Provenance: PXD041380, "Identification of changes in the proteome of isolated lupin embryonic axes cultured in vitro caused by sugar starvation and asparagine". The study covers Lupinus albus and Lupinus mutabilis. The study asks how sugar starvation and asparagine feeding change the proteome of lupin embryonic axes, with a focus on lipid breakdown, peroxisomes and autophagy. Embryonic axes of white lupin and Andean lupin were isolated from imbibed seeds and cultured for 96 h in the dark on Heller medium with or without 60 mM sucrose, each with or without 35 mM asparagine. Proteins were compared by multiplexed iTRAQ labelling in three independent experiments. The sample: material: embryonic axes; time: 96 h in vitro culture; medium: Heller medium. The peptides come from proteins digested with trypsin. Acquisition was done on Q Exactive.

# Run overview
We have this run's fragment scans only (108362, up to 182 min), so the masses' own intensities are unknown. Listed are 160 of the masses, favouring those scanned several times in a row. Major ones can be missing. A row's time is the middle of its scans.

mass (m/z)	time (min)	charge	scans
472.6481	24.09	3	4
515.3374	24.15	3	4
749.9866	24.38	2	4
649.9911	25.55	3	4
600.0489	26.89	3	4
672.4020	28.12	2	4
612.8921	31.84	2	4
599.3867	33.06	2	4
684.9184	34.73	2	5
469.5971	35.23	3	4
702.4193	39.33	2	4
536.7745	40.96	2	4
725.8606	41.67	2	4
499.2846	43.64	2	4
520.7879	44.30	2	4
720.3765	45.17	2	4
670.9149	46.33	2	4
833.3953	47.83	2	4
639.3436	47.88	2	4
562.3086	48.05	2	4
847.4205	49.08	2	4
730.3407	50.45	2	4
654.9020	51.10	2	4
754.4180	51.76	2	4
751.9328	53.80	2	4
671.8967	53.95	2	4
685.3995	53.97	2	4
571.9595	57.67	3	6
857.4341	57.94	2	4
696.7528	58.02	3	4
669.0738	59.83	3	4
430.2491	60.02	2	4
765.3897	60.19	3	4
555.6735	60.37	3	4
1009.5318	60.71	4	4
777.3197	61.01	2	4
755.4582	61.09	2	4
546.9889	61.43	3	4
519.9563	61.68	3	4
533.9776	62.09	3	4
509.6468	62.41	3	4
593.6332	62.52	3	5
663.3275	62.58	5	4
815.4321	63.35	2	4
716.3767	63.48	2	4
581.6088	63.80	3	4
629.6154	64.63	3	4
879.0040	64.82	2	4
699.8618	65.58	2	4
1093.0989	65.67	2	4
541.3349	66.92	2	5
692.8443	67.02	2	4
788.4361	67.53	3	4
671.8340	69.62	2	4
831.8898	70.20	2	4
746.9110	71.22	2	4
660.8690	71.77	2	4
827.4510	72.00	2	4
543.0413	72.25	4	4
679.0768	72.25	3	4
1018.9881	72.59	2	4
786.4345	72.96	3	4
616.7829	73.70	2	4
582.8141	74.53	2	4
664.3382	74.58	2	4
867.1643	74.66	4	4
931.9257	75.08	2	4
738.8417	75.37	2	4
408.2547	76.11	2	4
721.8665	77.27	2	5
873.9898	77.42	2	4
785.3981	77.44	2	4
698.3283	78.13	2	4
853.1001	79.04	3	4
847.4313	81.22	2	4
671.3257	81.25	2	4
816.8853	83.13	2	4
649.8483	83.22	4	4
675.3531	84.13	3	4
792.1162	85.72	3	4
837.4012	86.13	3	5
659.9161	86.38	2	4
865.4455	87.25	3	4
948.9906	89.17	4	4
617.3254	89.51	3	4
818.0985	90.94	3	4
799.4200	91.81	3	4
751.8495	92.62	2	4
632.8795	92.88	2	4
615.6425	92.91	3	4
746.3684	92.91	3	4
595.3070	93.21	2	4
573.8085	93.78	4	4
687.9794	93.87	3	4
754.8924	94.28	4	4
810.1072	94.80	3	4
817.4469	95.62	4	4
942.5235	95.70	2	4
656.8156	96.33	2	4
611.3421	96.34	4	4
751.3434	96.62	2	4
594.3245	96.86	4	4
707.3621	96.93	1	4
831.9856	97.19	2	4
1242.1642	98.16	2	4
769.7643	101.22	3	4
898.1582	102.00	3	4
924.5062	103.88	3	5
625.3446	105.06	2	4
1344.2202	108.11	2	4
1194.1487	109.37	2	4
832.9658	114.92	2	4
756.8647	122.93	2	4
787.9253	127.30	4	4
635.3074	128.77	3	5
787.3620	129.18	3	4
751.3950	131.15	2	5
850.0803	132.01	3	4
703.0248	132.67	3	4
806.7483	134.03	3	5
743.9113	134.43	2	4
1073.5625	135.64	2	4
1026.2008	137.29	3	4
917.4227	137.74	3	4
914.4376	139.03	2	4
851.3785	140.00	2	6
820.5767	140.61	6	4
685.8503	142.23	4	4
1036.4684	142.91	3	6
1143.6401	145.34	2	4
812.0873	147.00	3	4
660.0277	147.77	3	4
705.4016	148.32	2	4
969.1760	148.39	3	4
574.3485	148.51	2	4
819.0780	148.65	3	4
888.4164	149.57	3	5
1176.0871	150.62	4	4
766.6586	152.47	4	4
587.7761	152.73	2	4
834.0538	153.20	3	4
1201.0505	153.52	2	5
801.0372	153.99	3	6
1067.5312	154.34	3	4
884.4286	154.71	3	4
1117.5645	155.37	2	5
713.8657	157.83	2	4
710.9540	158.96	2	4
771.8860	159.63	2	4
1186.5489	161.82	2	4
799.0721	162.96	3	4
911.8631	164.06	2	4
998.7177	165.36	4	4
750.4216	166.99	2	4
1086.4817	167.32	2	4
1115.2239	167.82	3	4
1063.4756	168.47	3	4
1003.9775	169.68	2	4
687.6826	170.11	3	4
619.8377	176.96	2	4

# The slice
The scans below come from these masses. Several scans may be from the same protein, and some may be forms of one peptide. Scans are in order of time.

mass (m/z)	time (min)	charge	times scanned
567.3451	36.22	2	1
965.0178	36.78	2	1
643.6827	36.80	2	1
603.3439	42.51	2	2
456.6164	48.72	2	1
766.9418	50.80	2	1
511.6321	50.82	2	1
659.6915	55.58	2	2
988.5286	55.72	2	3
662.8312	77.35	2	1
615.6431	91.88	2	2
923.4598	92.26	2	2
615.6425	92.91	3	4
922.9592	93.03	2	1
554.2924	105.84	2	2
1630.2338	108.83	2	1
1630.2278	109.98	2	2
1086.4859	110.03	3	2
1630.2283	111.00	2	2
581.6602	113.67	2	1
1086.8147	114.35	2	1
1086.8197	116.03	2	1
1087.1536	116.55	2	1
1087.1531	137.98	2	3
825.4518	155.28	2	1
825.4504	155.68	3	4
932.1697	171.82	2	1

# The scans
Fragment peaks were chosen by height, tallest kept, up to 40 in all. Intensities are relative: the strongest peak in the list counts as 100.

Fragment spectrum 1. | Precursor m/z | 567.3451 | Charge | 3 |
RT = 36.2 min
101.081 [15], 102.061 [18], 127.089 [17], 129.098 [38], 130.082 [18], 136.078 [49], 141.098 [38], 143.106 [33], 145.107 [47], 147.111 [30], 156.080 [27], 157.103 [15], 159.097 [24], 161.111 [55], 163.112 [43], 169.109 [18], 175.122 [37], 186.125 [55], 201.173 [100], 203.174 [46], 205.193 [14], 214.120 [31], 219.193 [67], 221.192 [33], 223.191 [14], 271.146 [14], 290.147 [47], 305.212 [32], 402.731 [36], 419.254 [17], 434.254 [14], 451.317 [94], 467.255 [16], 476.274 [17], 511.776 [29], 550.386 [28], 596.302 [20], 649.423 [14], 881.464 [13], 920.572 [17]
Matches: not identified

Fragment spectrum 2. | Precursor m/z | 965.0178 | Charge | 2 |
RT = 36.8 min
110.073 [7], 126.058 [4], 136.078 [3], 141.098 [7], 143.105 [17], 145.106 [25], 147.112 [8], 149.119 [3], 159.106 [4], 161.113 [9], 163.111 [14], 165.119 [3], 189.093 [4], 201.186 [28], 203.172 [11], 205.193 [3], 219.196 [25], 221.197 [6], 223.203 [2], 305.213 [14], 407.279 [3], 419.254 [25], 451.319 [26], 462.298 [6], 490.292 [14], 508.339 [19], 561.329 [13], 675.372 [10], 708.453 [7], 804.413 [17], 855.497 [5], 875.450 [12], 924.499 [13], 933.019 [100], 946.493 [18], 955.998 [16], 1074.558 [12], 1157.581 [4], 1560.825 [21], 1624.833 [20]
Matches: {"(+304.21)-NAANEAAQM(+15.99)SIGK(+304.21)": "very high, 99%"}
Peaks accounted for: 451.319 y1 | 508.339 y2 | 708.453 y4 | 855.497 y5 | 419.254 b1 | 490.292 b2 | 561.329 b3 | 675.372 b4 | 804.413 b5 | 875.450 b6 | 946.493 b7 | 1157.581 b9-CH4SO | 462.298 a2 | 933.019 prec-CH4SO++ | 305.213 intact tag

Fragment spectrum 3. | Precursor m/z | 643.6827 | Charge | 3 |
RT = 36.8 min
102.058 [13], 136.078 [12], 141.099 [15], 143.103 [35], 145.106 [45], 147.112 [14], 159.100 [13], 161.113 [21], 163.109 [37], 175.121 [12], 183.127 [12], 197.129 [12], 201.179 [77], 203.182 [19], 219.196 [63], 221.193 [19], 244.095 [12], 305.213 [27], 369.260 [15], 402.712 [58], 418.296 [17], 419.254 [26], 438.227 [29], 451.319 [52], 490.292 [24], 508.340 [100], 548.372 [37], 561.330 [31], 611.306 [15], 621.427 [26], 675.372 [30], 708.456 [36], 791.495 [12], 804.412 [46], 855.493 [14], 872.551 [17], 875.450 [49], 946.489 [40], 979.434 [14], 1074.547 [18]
Same neutral mass as scan 2, in a different charge state and at about the same time. Recurring here: scan 2's b4, b5, b6, b7, y1, y2, y4 and y5.
Matches: {"(+304.21)-NAANEAAQM(+15.99)SIGK(+304.21)": "very high, 99%"}
Peaks accounted for: 451.319 y1 | 508.340 y2 | 621.427 y3 | 708.456 y4 | 855.493 y5 | 419.254 b1 | 490.292 b2 | 561.330 b3 | 675.372 b4 | 804.412 b5 | 875.450 b6 | 946.489 b7 | 1074.547 b8 | 791.495 y5-CH4SO | 305.213 intact tag

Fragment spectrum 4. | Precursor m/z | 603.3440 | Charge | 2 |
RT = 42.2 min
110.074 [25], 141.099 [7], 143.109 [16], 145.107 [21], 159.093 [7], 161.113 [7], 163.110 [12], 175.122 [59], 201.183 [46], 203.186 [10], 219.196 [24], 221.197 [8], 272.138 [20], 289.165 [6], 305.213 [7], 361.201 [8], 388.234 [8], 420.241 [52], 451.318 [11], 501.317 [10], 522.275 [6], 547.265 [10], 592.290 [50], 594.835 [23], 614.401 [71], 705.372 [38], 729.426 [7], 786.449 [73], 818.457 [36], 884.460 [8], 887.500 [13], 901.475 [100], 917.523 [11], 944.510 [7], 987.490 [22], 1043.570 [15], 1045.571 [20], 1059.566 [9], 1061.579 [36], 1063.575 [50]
Matches: {"(+304.21)-DGDLLVNR": "very high, 99%"}
Peaks accounted for: 175.122 y1 | 289.165 y2 | 388.234 y3 | 501.317 y4 | 614.401 y5 | 729.426 y6 | 786.449 y7 | 420.241 b1 | 592.290 b3 | 705.372 b4 | 818.457 b5 | 917.523 b6 | 272.138 y2-NH3 | 594.835 prec-NH3++ | 305.213 intact tag

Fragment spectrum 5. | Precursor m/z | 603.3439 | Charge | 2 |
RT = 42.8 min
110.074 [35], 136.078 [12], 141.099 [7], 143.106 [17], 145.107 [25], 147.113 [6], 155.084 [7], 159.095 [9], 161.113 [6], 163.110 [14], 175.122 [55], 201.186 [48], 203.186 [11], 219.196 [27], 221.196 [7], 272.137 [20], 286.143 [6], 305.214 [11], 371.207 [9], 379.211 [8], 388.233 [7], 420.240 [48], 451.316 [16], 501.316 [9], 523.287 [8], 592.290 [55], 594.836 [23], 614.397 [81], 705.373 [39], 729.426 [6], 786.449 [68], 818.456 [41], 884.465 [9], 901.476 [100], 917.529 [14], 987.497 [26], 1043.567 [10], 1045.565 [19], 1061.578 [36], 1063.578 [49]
The same precursor as scan 4. The peaks in common include scan 4's b5, b6, y1, y3, y4, y5, y6 and y7.
Matches: {"(+304.21)-DGDLLVNR": "very high, 99%"}
Peaks accounted for: 175.122 y1 | 388.233 y3 | 501.316 y4 | 614.397 y5 | 729.426 y6 | 786.449 y7 | 420.240 b1 | 592.290 b3 | 705.373 b4 | 818.456 b5 | 917.529 b6 | 272.137 y2-NH3 | 371.207 y3-NH3 | 594.836 prec-NH3++ | 286.143 GDL internal | 305.214 intact tag

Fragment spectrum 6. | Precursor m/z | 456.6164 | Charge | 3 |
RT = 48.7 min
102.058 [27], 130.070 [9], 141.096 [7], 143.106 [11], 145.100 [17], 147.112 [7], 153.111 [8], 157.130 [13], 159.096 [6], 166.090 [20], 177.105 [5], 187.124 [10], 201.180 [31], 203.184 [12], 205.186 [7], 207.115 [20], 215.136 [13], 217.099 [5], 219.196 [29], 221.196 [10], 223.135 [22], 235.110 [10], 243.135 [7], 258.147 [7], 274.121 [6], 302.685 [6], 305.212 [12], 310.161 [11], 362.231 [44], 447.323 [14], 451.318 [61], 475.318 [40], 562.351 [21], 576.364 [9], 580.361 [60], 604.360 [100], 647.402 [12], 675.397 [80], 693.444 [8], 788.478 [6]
Matches: {"(+304.21)-GLEALEK(+304.21)": "low, 50%", "(+304.21)-GLEAIEK(+304.21)": "low, 50%"}
The I/L forms fit the peaks equally well.
Fragments explained for the first candidate: 451.318 y1 | 580.361 y2 | 693.444 y3 | 362.231 b1 | 475.318 b2 | 604.360 b3 | 675.397 b4 | 788.478 b5 | 562.351 y2-H2O | 447.323 a2 | 576.364 a3 | 647.402 a4 | 243.135 LE internal | 305.212 intact tag

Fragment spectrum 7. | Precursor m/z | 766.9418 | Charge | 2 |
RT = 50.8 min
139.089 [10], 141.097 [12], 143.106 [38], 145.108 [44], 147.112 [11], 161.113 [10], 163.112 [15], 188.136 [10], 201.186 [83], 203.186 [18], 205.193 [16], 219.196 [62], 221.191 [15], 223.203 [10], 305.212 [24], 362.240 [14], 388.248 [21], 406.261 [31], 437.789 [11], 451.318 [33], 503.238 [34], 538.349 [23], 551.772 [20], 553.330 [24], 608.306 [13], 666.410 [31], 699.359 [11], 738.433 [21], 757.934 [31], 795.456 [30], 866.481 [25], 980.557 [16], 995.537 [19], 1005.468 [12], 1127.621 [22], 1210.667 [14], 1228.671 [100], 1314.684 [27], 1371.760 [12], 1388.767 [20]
Matches: {"(+304.21)-TFLEAESK(+304.21)": "very high, 99%"}
Peaks accounted for: 451.318 y1 | 538.349 y2 | 738.433 y4 | 980.557 y6 | 1127.621 y7 | 406.261 b1 | 553.330 b2 | 666.410 b3 | 795.456 b4 | 995.537 b6 | 757.934 prec-H2O++ | 305.212 intact tag

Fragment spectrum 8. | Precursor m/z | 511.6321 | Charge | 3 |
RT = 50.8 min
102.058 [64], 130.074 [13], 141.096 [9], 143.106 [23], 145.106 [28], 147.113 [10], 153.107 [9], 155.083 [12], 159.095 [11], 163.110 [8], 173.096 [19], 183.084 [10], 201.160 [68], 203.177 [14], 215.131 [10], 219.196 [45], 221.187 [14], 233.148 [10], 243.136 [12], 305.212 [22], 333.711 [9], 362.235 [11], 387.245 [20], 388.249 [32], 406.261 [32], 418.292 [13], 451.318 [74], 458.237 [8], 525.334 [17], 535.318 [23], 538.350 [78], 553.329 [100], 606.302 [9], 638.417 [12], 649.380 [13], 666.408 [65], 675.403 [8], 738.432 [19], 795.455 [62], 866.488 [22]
Same neutral mass as scan 7, at another charge and at about the same time. Recurring here: scan 7's b1, b2, b3, b4, y1, y2 and y4.
Matches: {"(+304.21)-TFLEAESK(+304.21)": "very high, 99%"}
Peaks accounted for: 451.318 y1 | 538.350 y2 | 738.432 y4 | 406.261 b1 | 553.329 b2 | 666.408 b3 | 795.455 b4 | 866.488 b5 | 649.380 y3-H2O | 535.318 b2-H2O | 525.334 a2 | 638.417 a3 | 243.136 LE internal | 305.212 intact tag

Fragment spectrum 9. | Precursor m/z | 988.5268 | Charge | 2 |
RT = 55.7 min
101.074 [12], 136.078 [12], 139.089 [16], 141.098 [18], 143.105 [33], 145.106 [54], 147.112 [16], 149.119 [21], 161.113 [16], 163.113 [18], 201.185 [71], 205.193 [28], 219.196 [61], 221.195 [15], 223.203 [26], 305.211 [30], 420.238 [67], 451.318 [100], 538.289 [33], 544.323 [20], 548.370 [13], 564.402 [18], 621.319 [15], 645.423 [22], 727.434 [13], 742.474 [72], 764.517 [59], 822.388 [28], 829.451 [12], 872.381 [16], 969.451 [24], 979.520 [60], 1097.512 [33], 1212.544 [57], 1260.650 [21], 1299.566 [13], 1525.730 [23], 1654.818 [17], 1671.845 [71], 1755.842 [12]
Matches: {"(+304.21)-DSNSNFENSILK(+304.21)": "very high, 99%"}
Peaks accounted for: 451.318 y1 | 564.402 y2 | 764.517 y4 | 420.238 b1 | 621.319 b3 | 822.388 b5 | 969.451 b6 | 1212.544 b8 | 1299.566 b9 | 1525.730 b11 | 979.520 prec-H2O++ | 305.211 intact tag

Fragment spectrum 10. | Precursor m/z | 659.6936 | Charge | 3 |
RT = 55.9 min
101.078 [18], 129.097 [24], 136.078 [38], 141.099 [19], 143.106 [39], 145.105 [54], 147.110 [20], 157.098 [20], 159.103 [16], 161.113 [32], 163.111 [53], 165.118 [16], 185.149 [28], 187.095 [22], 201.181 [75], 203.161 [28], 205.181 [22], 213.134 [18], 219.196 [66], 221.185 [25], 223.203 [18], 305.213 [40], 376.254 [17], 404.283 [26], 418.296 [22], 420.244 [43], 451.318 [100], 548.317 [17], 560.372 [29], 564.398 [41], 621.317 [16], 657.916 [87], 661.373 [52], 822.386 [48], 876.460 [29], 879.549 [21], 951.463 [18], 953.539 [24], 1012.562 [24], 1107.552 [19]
Matches: {"(+304.21)-DSNSNFENSILK(+304.21) picked at isotope +1": "low, 55%", "(+304.21)-DSNSNFEN(+0.98)SILK(+304.21)": "very low, 15%"}
The extra dalton could be deamidation or an isotope peak.
Fragments explained for the first candidate: 451.318 y1 | 564.398 y2 | 420.244 b1 | 621.317 b3 | 822.386 b5 | 951.463 b6-H2O | 305.213 intact tag

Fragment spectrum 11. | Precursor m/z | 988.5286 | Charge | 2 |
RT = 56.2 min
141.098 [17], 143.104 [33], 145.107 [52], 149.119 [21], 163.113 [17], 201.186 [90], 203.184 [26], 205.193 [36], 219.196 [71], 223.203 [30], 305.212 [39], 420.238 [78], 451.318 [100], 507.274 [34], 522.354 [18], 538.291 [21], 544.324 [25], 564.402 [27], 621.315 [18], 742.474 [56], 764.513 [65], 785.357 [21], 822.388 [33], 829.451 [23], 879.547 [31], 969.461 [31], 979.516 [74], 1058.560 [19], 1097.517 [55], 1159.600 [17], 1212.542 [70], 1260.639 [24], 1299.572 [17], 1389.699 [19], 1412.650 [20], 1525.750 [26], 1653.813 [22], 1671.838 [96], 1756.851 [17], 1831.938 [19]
Same precursor as scan 9. Recurring here: scan 9's b5, b6, b8, b9, b11, y1, y2 and y4.
Matches: {"(+304.21)-DSNSNFENSILK(+304.21)": "very high, 99%"}
Peaks accounted for: 451.318 y1 | 564.402 y2 | 764.513 y4 | 420.238 b1 | 507.274 b2 | 621.315 b3 | 822.388 b5 | 969.461 b6 | 1212.542 b8 | 1299.572 b9 | 1412.650 b10 | 1525.750 b11 | 979.516 prec-H2O++ | 305.212 intact tag

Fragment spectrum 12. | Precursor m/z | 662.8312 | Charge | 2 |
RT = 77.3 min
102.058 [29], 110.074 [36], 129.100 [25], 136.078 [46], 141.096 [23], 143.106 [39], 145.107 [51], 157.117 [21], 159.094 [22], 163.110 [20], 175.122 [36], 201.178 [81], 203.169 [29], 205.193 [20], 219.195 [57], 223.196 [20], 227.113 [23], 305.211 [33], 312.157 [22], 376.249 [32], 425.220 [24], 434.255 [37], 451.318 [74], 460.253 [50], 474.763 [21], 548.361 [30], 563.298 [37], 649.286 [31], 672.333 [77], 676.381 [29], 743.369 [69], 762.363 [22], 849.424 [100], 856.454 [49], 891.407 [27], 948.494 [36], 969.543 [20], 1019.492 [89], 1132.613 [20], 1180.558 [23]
Matches: {"(+304.21)-EEIPEVC(+45.99)R": "low, 45%", "(+304.21)-EELPEVC(+45.99)R": "low, 45%"}
The I/L forms fit the peaks equally well.
Fragments explained for the first candidate: 175.122 y1 | 649.286 y5 | 762.363 y6 | 891.407 y7 | 434.255 b1 | 563.298 b2 | 676.381 b3 | 305.211 intact tag

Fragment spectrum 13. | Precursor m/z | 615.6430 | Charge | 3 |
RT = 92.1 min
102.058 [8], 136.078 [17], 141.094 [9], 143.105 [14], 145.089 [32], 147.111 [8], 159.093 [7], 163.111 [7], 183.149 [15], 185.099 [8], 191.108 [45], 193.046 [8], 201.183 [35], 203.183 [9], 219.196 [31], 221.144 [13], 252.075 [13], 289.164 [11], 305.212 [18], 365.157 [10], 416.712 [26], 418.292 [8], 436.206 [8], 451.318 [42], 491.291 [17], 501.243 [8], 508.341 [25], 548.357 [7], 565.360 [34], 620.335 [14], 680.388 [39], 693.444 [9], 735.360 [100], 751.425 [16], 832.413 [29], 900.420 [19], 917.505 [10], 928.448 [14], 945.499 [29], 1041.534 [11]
Matches: {"(+304.21)-WEDPIC(+45.99)AN(+0.98)GGK(+304.21)": "very high, 99%"}
Peaks accounted for: 451.318 y1 | 508.341 y2 | 565.360 y3 | 680.388 y4 | 751.425 y5 | 900.420 y6 | 491.291 b1 | 620.335 b2 | 735.360 b3 | 832.413 b4 | 945.499 b5 | 917.505 a5 | 159.093 immonium W | 305.212 intact tag

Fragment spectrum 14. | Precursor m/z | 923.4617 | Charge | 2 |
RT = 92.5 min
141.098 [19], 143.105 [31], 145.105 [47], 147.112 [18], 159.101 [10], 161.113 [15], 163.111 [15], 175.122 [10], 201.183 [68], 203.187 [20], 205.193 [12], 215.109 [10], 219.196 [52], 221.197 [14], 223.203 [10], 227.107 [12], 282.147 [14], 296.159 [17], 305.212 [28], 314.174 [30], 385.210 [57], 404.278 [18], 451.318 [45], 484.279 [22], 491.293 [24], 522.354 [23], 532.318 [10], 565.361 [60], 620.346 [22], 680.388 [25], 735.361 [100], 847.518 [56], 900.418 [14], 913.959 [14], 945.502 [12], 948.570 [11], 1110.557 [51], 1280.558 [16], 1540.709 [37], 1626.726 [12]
Matches: {"(+304.21)-WEDPIC(+45.99)AN(+0.98)GGK(+304.21) picked at isotope +1": "high, 90%"}
Peaks accounted for: 451.318 y1 | 565.361 y3 | 680.388 y4 | 900.418 y6 | 1110.557 y8 | 491.293 b1 | 735.361 b3 | 945.502 b5 | 1280.558 b8 | 913.959 prec-H2O++ | 305.212 intact tag

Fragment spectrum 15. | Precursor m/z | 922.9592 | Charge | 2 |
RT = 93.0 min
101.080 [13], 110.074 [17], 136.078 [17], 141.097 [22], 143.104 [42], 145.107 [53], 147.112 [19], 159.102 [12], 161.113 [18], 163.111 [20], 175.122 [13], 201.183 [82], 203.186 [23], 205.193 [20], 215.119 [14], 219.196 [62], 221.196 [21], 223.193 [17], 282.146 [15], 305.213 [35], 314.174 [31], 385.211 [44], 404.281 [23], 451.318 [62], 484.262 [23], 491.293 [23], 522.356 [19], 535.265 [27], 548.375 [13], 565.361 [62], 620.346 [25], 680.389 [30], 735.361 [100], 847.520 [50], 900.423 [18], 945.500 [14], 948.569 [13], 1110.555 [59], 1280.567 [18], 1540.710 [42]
Same neutral mass as scan 13, at another charge. The peaks in common include that scan's b1, b3, b5, y1, y3, y4 and y6.
Matches: {"(+304.21)-WEDPIC(+45.99)AN(+0.98)GGK(+304.21)": "very high, 99%"}
Peaks accounted for: 451.318 y1 | 565.361 y3 | 680.389 y4 | 900.423 y6 | 1110.555 y8 | 491.293 b1 | 735.361 b3 | 945.500 b5 | 1280.567 b8 | 305.213 intact tag

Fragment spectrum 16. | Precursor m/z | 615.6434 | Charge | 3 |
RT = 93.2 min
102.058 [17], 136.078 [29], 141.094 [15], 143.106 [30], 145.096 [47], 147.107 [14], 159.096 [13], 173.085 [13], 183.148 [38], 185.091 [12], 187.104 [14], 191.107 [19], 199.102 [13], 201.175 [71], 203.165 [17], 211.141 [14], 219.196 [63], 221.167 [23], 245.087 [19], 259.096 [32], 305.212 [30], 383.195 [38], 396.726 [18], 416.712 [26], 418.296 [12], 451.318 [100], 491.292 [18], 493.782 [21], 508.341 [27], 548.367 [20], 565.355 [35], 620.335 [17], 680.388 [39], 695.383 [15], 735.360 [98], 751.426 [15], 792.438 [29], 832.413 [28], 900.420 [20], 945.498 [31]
The same precursor as scan 13. The peaks in common include scan 13's b4, b5, y1, y2, y3, y4, y5 and y6.
Matches: {"(+304.21)-WEDPIC(+45.99)AN(+0.98)GGK(+304.21)": "very high, 99%"}
Peaks accounted for: 451.318 y1 | 508.341 y2 | 565.355 y3 | 680.388 y4 | 751.426 y5 | 900.420 y6 | 491.292 b1 | 620.335 b2 | 735.360 b3 | 832.413 b4 | 945.498 b5 | 305.212 intact tag

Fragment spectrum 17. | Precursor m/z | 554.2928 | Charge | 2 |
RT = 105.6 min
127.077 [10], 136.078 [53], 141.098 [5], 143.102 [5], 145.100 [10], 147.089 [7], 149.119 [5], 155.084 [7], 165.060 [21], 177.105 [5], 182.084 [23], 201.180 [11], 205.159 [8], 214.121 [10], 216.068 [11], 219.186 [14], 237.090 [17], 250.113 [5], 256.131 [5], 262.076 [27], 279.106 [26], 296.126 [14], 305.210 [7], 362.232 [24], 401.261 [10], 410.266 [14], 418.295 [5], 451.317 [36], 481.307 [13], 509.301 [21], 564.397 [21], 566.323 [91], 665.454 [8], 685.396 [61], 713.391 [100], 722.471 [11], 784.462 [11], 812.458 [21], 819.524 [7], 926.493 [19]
Matches: {"(+304.21)-GFGFVNY": "very high, 98%"}
Peaks accounted for: 182.084 y1 | 296.126 y2 | 362.232 b1 | 509.301 b2 | 566.323 b3 | 713.391 b4 | 812.458 b5 | 926.493 b6 | 481.307 a2 | 685.396 a4 | 784.462 a5 | 136.078 immonium Y | 305.210 intact tag

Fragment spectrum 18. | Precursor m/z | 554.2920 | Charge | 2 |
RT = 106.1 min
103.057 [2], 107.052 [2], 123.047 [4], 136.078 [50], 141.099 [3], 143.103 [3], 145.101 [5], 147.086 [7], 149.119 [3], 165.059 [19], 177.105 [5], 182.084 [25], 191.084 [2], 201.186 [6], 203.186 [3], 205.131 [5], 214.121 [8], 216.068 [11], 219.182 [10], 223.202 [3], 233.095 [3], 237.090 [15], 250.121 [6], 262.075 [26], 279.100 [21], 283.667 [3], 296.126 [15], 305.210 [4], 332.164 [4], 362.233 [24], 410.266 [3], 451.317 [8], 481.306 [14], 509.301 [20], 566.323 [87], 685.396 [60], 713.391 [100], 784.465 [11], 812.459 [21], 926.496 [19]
Same precursor as scan 17. The peaks in common include scan 17's b1, b2, b3, b4, b5, b6 and y2.
Matches: {"(+304.21)-GFGFVNY": "very high, 99%"}
Peaks accounted for: 296.126 y2 | 362.233 b1 | 509.301 b2 | 566.323 b3 | 713.391 b4 | 812.459 b5 | 926.496 b6 | 279.100 y2-NH3 | 481.306 a2 | 685.396 a4 | 784.465 a5 | 305.210 intact tag

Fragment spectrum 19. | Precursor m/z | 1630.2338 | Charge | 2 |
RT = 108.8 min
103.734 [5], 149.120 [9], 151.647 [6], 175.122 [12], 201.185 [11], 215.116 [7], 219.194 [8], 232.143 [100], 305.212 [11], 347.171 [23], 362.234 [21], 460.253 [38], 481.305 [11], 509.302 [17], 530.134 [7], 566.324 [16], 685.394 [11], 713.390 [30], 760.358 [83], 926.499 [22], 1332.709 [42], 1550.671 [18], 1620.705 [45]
Matches: {"(+304.21)-GFGFVNYDSEEAASTAQSAM(+15.99)DGQDLN(+0.98)GR picked at isotope +1": "high, 90%"}
Peaks accounted for: 175.122 y1 | 232.143 y2 | 347.171 y3 | 460.253 y4 | 760.358 y7 | 362.234 b1 | 509.302 b2 | 566.324 b3 | 713.390 b4 | 926.499 b6 | 215.116 y2-NH3 | 481.305 a2 | 685.394 a4 | 1620.705 prec-H2O++ | 305.212 intact tag

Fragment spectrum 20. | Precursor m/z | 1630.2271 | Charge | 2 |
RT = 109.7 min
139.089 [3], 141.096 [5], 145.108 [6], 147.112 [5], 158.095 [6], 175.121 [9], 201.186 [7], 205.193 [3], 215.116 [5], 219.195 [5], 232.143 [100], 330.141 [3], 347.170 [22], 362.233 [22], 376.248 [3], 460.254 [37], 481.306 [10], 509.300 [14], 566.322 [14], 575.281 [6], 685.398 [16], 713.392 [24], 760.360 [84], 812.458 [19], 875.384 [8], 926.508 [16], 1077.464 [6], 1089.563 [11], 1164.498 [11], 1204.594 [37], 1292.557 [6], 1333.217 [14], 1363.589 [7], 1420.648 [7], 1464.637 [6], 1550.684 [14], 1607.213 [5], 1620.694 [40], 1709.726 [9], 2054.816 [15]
Matches: {"(+304.21)-GFGFVNYDSEEAASTAQSAM(+15.99)DGQDLN(+0.98)GR picked at isotope +1": "high, 90%"}
Peaks accounted for: 175.121 y1 | 232.143 y2 | 347.170 y3 | 460.254 y4 | 575.281 y5 | 760.360 y7 | 875.384 y8 | 1709.726 y17 | 2054.816 y20 | 362.233 b1 | 509.300 b2 | 566.322 b3 | 713.392 b4 | 812.458 b5 | 926.508 b6 | 1089.563 b7 | 1204.594 b8 | 1420.648 b10 | 158.095 y1-NH3 | 215.116 y2-NH3 | 330.141 y3-NH3 | 481.306 a2 | 685.398 a4 | 1620.694 prec-H2O++

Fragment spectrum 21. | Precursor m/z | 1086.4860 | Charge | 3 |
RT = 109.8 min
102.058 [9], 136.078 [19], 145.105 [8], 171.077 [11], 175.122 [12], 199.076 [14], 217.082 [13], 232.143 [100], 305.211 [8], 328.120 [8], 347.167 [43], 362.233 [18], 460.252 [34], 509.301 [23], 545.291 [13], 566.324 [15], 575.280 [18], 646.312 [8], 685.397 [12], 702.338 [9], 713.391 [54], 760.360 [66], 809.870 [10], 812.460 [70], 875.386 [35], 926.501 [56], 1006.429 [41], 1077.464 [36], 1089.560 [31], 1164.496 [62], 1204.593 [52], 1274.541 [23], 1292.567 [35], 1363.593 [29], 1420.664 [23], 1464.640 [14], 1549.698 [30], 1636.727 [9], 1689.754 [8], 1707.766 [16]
Relative to scan 17, this peptide measures about 2149.87 Da heavier. Recurring here: that scan's b1, b2, b3, b4, b5 and b6.
Matches: {"(+304.21)-GFGFVNYDSEEAASTAQSAM(+15.99)DGQDLNGR": "high, 90%"}
Peaks accounted for: 232.143 y2 | 362.233 b1 | 509.301 b2 | 566.324 b3 | 713.391 b4 | 812.460 b5 | 926.501 b6 | 1089.560 b7 | 1204.593 b8 | 1420.664 b10 | 1549.698 b11 | 685.397 a4 | 217.082 SE internal | 136.078 immonium Y | 305.211 intact tag

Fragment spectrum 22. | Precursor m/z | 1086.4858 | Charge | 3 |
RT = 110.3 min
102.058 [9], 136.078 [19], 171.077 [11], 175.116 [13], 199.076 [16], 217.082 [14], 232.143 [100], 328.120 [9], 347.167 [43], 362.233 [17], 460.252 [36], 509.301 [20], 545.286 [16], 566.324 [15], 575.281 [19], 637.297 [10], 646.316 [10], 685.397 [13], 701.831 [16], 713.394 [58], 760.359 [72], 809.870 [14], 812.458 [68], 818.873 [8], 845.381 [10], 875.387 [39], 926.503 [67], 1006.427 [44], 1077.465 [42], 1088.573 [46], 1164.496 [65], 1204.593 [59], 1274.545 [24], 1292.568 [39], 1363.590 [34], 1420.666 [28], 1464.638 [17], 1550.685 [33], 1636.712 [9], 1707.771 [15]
Same precursor as scan 21. Shared peaks include scan 21's b2, b3, b4, b5, b6, b8, b10 and y2.
Matches: {"(+304.21)-GFGFVNYDSEEAASTAQSAM(+15.99)DGQDLNGR": "high, 90%"}
Peaks accounted for: 175.116 y1 | 232.143 y2 | 362.233 b1 | 509.301 b2 | 566.324 b3 | 713.394 b4 | 812.458 b5 | 926.503 b6 | 1204.593 b8 | 1420.666 b10 | 685.397 a4 | 136.078 immonium Y

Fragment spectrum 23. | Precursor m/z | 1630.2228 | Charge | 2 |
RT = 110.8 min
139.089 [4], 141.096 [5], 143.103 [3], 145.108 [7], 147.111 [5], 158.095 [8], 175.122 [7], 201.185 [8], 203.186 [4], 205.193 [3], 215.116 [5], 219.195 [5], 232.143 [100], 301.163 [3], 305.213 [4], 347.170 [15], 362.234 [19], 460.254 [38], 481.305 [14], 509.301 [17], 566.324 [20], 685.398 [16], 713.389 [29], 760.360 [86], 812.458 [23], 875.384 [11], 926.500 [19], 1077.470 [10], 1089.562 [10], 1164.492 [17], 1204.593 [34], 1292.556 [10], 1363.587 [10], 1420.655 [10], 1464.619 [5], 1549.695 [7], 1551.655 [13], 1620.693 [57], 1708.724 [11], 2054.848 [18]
Matches: {"(+304.21)-GFGFVNYDSEEAASTAQSAM(+15.99)DGQDLN(+0.98)GR picked at isotope +1": "high, 90%"}
Peaks accounted for: 175.122 y1 | 232.143 y2 | 347.170 y3 | 460.254 y4 | 760.360 y7 | 875.384 y8 | 2054.848 y20 | 362.234 b1 | 509.301 b2 | 566.324 b3 | 713.389 b4 | 812.458 b5 | 926.500 b6 | 1089.562 b7 | 1204.593 b8 | 1420.655 b10 | 1549.695 b11 | 158.095 y1-NH3 | 215.116 y2-NH3 | 481.305 a2 | 685.398 a4 | 1620.693 prec-H2O++ | 305.213 intact tag

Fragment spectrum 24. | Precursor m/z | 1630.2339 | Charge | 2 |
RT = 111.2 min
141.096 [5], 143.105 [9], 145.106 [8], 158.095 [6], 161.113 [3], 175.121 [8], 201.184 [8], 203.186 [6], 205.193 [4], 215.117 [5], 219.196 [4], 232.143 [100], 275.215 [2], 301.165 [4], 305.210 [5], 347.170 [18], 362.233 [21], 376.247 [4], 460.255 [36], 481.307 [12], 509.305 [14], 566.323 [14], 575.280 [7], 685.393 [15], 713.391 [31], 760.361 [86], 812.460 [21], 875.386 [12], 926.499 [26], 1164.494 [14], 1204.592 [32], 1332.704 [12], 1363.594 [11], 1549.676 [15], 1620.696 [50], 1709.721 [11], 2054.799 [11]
Matches: {"(+304.21)-GFGFVNYDSEEAASTAQSAM(+15.99)DGQDLN(+0.98)GR picked at isotope +1": "high, 90%"}
Peaks accounted for: 175.121 y1 | 232.143 y2 | 347.170 y3 | 460.255 y4 | 575.280 y5 | 760.361 y7 | 875.386 y8 | 1709.721 y17 | 362.233 b1 | 509.305 b2 | 566.323 b3 | 713.391 b4 | 812.460 b5 | 926.499 b6 | 1204.592 b8 | 158.095 y1-NH3 | 215.117 y2-NH3 | 1549.676 y15-H2O | 481.307 a2 | 1620.696 prec-H2O++

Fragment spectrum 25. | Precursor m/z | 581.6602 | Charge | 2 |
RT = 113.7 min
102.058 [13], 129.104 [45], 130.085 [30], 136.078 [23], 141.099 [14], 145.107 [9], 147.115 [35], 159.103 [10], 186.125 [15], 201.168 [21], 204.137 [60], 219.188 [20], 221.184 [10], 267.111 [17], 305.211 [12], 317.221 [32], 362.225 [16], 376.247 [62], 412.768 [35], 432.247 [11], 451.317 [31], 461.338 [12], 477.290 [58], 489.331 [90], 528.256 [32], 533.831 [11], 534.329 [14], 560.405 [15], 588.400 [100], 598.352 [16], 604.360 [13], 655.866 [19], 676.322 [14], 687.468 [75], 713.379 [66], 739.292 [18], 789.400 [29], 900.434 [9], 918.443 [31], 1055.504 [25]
Matches: no reliable match

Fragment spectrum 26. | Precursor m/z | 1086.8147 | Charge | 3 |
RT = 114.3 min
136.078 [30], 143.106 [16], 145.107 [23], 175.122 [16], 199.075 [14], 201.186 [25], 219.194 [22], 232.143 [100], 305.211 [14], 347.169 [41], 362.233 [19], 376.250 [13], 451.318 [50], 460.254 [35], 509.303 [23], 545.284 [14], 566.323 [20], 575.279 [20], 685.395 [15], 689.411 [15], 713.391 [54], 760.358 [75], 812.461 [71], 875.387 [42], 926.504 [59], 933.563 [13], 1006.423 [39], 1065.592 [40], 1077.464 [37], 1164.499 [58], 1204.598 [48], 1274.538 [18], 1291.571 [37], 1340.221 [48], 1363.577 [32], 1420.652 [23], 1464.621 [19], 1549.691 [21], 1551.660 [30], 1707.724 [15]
Compared with scan 21, the neutral mass is about 0.99 Da heavier. The peaks in common include that scan's b3, b4, b5, b6, b8, b10, b11 and y2.
Matches: {"(+304.21)-GFGFVNYDSEEAASTAQSAM(+15.99)DGQDLN(+0.98)GR": "very high, 99%"}
Peaks accounted for: 175.122 y1 | 232.143 y2 | 347.169 y3 | 460.254 y4 | 575.279 y5 | 760.358 y7 | 875.387 y8 | 362.233 b1 | 509.303 b2 | 566.323 b3 | 713.391 b4 | 812.461 b5 | 926.504 b6 | 1204.598 b8 | 1420.652 b10 | 1549.691 b11 | 685.395 a4 | 136.078 immonium Y | 305.211 intact tag

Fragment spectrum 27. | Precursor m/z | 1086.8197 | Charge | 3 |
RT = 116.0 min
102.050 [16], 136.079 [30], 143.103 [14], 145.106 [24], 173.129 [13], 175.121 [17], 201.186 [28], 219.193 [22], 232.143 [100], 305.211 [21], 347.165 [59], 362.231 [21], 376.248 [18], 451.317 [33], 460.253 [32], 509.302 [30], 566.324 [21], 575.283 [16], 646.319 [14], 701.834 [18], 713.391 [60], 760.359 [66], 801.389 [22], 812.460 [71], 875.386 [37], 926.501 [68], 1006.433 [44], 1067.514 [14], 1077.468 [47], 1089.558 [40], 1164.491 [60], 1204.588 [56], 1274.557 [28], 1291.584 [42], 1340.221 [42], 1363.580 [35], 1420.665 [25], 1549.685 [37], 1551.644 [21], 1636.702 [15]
The same precursor as scan 26, but 2 min later. Shared peaks include that scan's b11, y1, y2, y3, y4, y5, y7 and y8.
Matches: {"(+304.21)-GFGFVNYDSEEAASTAQSAM(+15.99)DGQDLN(+0.98)GR": "very high, 98%"}
Peaks accounted for: 175.121 y1 | 232.143 y2 | 347.165 y3 | 460.253 y4 | 575.283 y5 | 760.359 y7 | 875.386 y8 | 362.231 b1 | 509.302 b2 | 566.324 b3 | 713.391 b4 | 812.460 b5 | 926.501 b6 | 1089.558 b7 | 1204.588 b8 | 1420.665 b10 | 1549.685 b11 | 136.079 immonium Y | 305.211 intact tag

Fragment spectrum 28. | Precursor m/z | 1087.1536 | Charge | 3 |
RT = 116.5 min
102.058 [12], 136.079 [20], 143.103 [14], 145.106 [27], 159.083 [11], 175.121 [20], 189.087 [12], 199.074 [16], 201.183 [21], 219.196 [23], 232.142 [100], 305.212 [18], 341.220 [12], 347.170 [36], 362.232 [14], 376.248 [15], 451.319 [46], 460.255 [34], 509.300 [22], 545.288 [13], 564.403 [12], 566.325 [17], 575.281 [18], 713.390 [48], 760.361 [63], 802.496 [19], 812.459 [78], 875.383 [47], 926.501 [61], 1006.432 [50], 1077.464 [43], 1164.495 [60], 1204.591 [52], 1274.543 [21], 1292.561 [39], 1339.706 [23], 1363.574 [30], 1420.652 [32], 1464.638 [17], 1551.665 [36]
Matches: {"(+304.21)-GFGFVNYDSEEAASTAQSAM(+15.99)DGQDLN(+0.98)GR picked at isotope +1": "high, 90%"}
Peaks accounted for: 175.121 y1 | 232.142 y2 | 347.170 y3 | 460.255 y4 | 575.281 y5 | 760.361 y7 | 875.383 y8 | 362.232 b1 | 509.300 b2 | 566.325 b3 | 713.390 b4 | 812.459 b5 | 926.501 b6 | 1204.591 b8 | 1420.652 b10 | 189.087 ST internal | 136.079 immonium Y | 305.212 intact tag

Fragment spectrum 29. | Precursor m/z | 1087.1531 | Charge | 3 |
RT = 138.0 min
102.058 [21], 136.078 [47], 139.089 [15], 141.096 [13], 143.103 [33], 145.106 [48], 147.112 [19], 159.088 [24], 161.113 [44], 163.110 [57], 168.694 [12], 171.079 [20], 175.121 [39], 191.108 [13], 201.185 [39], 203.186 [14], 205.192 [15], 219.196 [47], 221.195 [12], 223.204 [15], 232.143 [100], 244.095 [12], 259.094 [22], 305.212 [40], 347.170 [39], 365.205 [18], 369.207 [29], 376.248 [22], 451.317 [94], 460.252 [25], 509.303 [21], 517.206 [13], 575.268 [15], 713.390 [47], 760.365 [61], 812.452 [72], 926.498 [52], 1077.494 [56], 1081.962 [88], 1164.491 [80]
Matches: {"(+304.21)-GFGFVNYDSEEAASTAQSAM(+15.99)DGQDLN(+0.98)GR picked at isotope +1": "high, 90%"}
Peaks accounted for: 175.121 y1 | 232.143 y2 | 347.170 y3 | 460.252 y4 | 575.268 y5 | 760.365 y7 | 509.303 b2 | 713.390 b4 | 812.452 b5 | 926.498 b6 | 136.078 immonium Y | 305.212 intact tag

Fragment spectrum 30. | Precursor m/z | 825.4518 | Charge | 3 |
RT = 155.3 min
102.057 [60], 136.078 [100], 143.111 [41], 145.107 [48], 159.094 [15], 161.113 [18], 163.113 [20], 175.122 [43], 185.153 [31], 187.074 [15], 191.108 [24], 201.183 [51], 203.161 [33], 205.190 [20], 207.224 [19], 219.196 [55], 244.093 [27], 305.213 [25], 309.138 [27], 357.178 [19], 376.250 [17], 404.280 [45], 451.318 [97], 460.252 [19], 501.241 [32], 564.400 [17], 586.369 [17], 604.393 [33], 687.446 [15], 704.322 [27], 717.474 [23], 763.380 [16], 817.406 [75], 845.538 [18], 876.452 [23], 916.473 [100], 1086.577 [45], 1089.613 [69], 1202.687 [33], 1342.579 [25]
Matches: {"(+304.21)-VSILQDELGEGIVIEDDVAR": "low, 50%", "(+304.21)-VSILQDEIGEGIVIEDDVAR": "low, 50%"}
The I/L forms fit the peaks equally well.
Fragments explained for the first candidate: 175.122 y1 | 460.252 y4 | 704.322 y6 | 817.406 y7 | 916.473 y8 | 1086.577 y10 | 404.280 b1 | 604.393 b3 | 717.474 b4 | 845.538 b5 | 1089.613 b7 | 1202.687 b8 | 244.093 GEG internal | 357.178 LQD internal | 305.213 intact tag

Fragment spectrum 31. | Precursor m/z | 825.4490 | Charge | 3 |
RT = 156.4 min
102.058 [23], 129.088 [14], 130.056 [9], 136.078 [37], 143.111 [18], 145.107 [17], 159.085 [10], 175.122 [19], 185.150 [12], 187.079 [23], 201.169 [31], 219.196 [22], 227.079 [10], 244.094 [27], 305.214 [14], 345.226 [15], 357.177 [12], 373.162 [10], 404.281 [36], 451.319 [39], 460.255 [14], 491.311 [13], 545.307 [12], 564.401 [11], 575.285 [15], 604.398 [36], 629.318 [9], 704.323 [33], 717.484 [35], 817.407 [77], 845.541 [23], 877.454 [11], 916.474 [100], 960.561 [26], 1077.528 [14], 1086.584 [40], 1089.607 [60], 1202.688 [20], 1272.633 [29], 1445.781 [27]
Matches: {"(+304.21)-VSILQDELGEGIVIEDDVAR": "low, 50%", "(+304.21)-VSILQDEIGEGIVIEDDVAR": "low, 50%"}
The I/L forms fit the peaks equally well.
Fragments explained for the first candidate: 175.122 y1 | 345.226 y3 | 460.255 y4 | 575.285 y5 | 704.323 y6 | 817.407 y7 | 916.474 y8 | 1086.584 y10 | 1272.633 y12 | 404.281 b1 | 491.311 b2 | 604.398 b3 | 717.484 b4 | 845.541 b5 | 960.561 b6 | 1089.607 b7 | 1202.688 b8 | 1445.781 b11 | 244.094 QD internal | 357.177 LQD internal | 305.214 intact tag

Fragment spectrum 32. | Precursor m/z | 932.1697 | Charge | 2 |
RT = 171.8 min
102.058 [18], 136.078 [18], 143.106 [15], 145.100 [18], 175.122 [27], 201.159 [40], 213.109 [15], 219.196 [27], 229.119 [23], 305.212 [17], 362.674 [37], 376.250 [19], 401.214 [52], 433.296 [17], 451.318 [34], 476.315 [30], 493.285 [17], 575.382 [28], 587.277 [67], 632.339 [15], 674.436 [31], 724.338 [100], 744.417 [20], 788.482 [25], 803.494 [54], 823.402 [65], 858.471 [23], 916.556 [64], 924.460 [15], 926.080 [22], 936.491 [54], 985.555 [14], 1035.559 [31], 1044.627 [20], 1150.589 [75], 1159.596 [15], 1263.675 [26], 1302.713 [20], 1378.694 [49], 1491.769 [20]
Matches: unidentified

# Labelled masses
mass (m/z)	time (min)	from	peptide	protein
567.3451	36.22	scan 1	no label	-
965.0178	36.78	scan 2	(+304.21)-NAANEAAQM(+15.99)SIGK(+304.21)	Eukaryotic translation initiation factor 4E-1 (A0A6A4NZH5)
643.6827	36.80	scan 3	(+304.21)-NAANEAAQM(+15.99)SIGK(+304.21)	Eukaryotic translation initiation factor 4E-1 (A0A6A4NZH5)
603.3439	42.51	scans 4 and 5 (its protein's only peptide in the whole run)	(+304.21)-DGDLLVNR	mitogen-activated protein kinase kinase (A0A6A4PLS1) (rests on one peptide)
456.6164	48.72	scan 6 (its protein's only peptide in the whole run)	(+304.21)-GLEALEK(+304.21) (I or L uncertain)	Putative guanylate-binding protein (A0A6A4RA09) (rests on one peptide)
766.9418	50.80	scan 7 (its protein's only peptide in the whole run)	(+304.21)-TFLEAESK(+304.21)	Acyl-coenzyme A oxidase (A0A6A4QU11) (rests on one peptide)
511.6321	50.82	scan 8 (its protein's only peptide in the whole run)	(+304.21)-TFLEAESK(+304.21)	Acyl-coenzyme A oxidase (A0A6A4QU11) (rests on one peptide)
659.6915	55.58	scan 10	(+304.21)-DSNSNFENSILK(+304.21) picked at isotope +1 (uncertain)	Putative aminopeptidase (A0A6A4PJP8), if the peptide is right
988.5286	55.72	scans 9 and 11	(+304.21)-DSNSNFENSILK(+304.21)	Putative aminopeptidase (A0A6A4PJP8)
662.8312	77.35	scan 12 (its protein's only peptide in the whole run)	(+304.21)-EEIPEVC(+45.99)R (I or L uncertain)	Putative deacetoxyvindoline 4-hydroxylase (A0A6A4QT79) (rests on one peptide)
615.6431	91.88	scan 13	(+304.21)-WEDPIC(+45.99)AN(+0.98)GGK(+304.21)	Eukaryotic translation initiation factor 4E-1 (A0A6A4NZH5)
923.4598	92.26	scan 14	(+304.21)-WEDPIC(+45.99)AN(+0.98)GGK(+304.21) picked at isotope +1	Eukaryotic translation initiation factor 4E-1 (A0A6A4NZH5)
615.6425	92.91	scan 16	(+304.21)-WEDPIC(+45.99)AN(+0.98)GGK(+304.21)	Eukaryotic translation initiation factor 4E-1 (A0A6A4NZH5)
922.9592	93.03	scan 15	(+304.21)-WEDPIC(+45.99)AN(+0.98)GGK(+304.21)	Eukaryotic translation initiation factor 4E-1 (A0A6A4NZH5)
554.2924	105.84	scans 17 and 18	(+304.21)-GFGFVNY	RRM domain-containing protein (A0AAV1Y205)
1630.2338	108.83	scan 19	(+304.21)-GFGFVNYDSEEAASTAQSAM(+15.99)DGQDLN(+0.98)GR picked at isotope +1	RRM domain-containing protein (A0AAV1Y205)
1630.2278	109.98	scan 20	(+304.21)-GFGFVNYDSEEAASTAQSAM(+15.99)DGQDLN(+0.98)GR picked at isotope +1	RRM domain-containing protein (A0AAV1Y205)
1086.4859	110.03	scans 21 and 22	(+304.21)-GFGFVNYDSEEAASTAQSAM(+15.99)DGQDLNGR	RRM domain-containing protein (A0AAV1Y205)
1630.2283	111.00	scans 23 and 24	(+304.21)-GFGFVNYDSEEAASTAQSAM(+15.99)DGQDLN(+0.98)GR picked at isotope +1	RRM domain-containing protein (A0AAV1Y205)
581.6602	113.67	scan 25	no label	-
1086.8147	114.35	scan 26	(+304.21)-GFGFVNYDSEEAASTAQSAM(+15.99)DGQDLN(+0.98)GR	RRM domain-containing protein (A0AAV1Y205)
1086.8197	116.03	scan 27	(+304.21)-GFGFVNYDSEEAASTAQSAM(+15.99)DGQDLN(+0.98)GR	RRM domain-containing protein (A0AAV1Y205)
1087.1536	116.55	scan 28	(+304.21)-GFGFVNYDSEEAASTAQSAM(+15.99)DGQDLN(+0.98)GR picked at isotope +1	RRM domain-containing protein (A0AAV1Y205)
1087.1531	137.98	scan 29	(+304.21)-GFGFVNYDSEEAASTAQSAM(+15.99)DGQDLN(+0.98)GR picked at isotope +1	RRM domain-containing protein (A0AAV1Y205)
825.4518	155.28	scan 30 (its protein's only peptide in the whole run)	(+304.21)-VSILQDELGEGIVIEDDVAR (I or L uncertain)	Uncharacterized protein (A0A6A5MIW8) (rests on one peptide)
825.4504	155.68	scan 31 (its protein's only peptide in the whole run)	(+304.21)-VSILQDELGEGIVIEDDVAR (I or L uncertain)	Uncharacterized protein (A0A6A5MIW8) (rests on one peptide)
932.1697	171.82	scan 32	no label	-

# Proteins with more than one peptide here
- Scans 2, 3, 13, 14, 15 and 16: 2 peptides of Eukaryotic translation initiation factor 4E-1 (Lalb_Chr18g0055081, A0A6A4NZH5, Lupinus albus). These scans cover residues 124-134 and 186-198 of its 232 residues.
- Scans 17, 18, 19, 20, 21, 22, 23, 24, 26, 27, 28 and 29: 2 peptides of RRM domain-containing protein (LLUT_LOCUS29101, A0AAV1Y205, Lupinus luteus). These scans cover residues 75-102 of its 151 residues.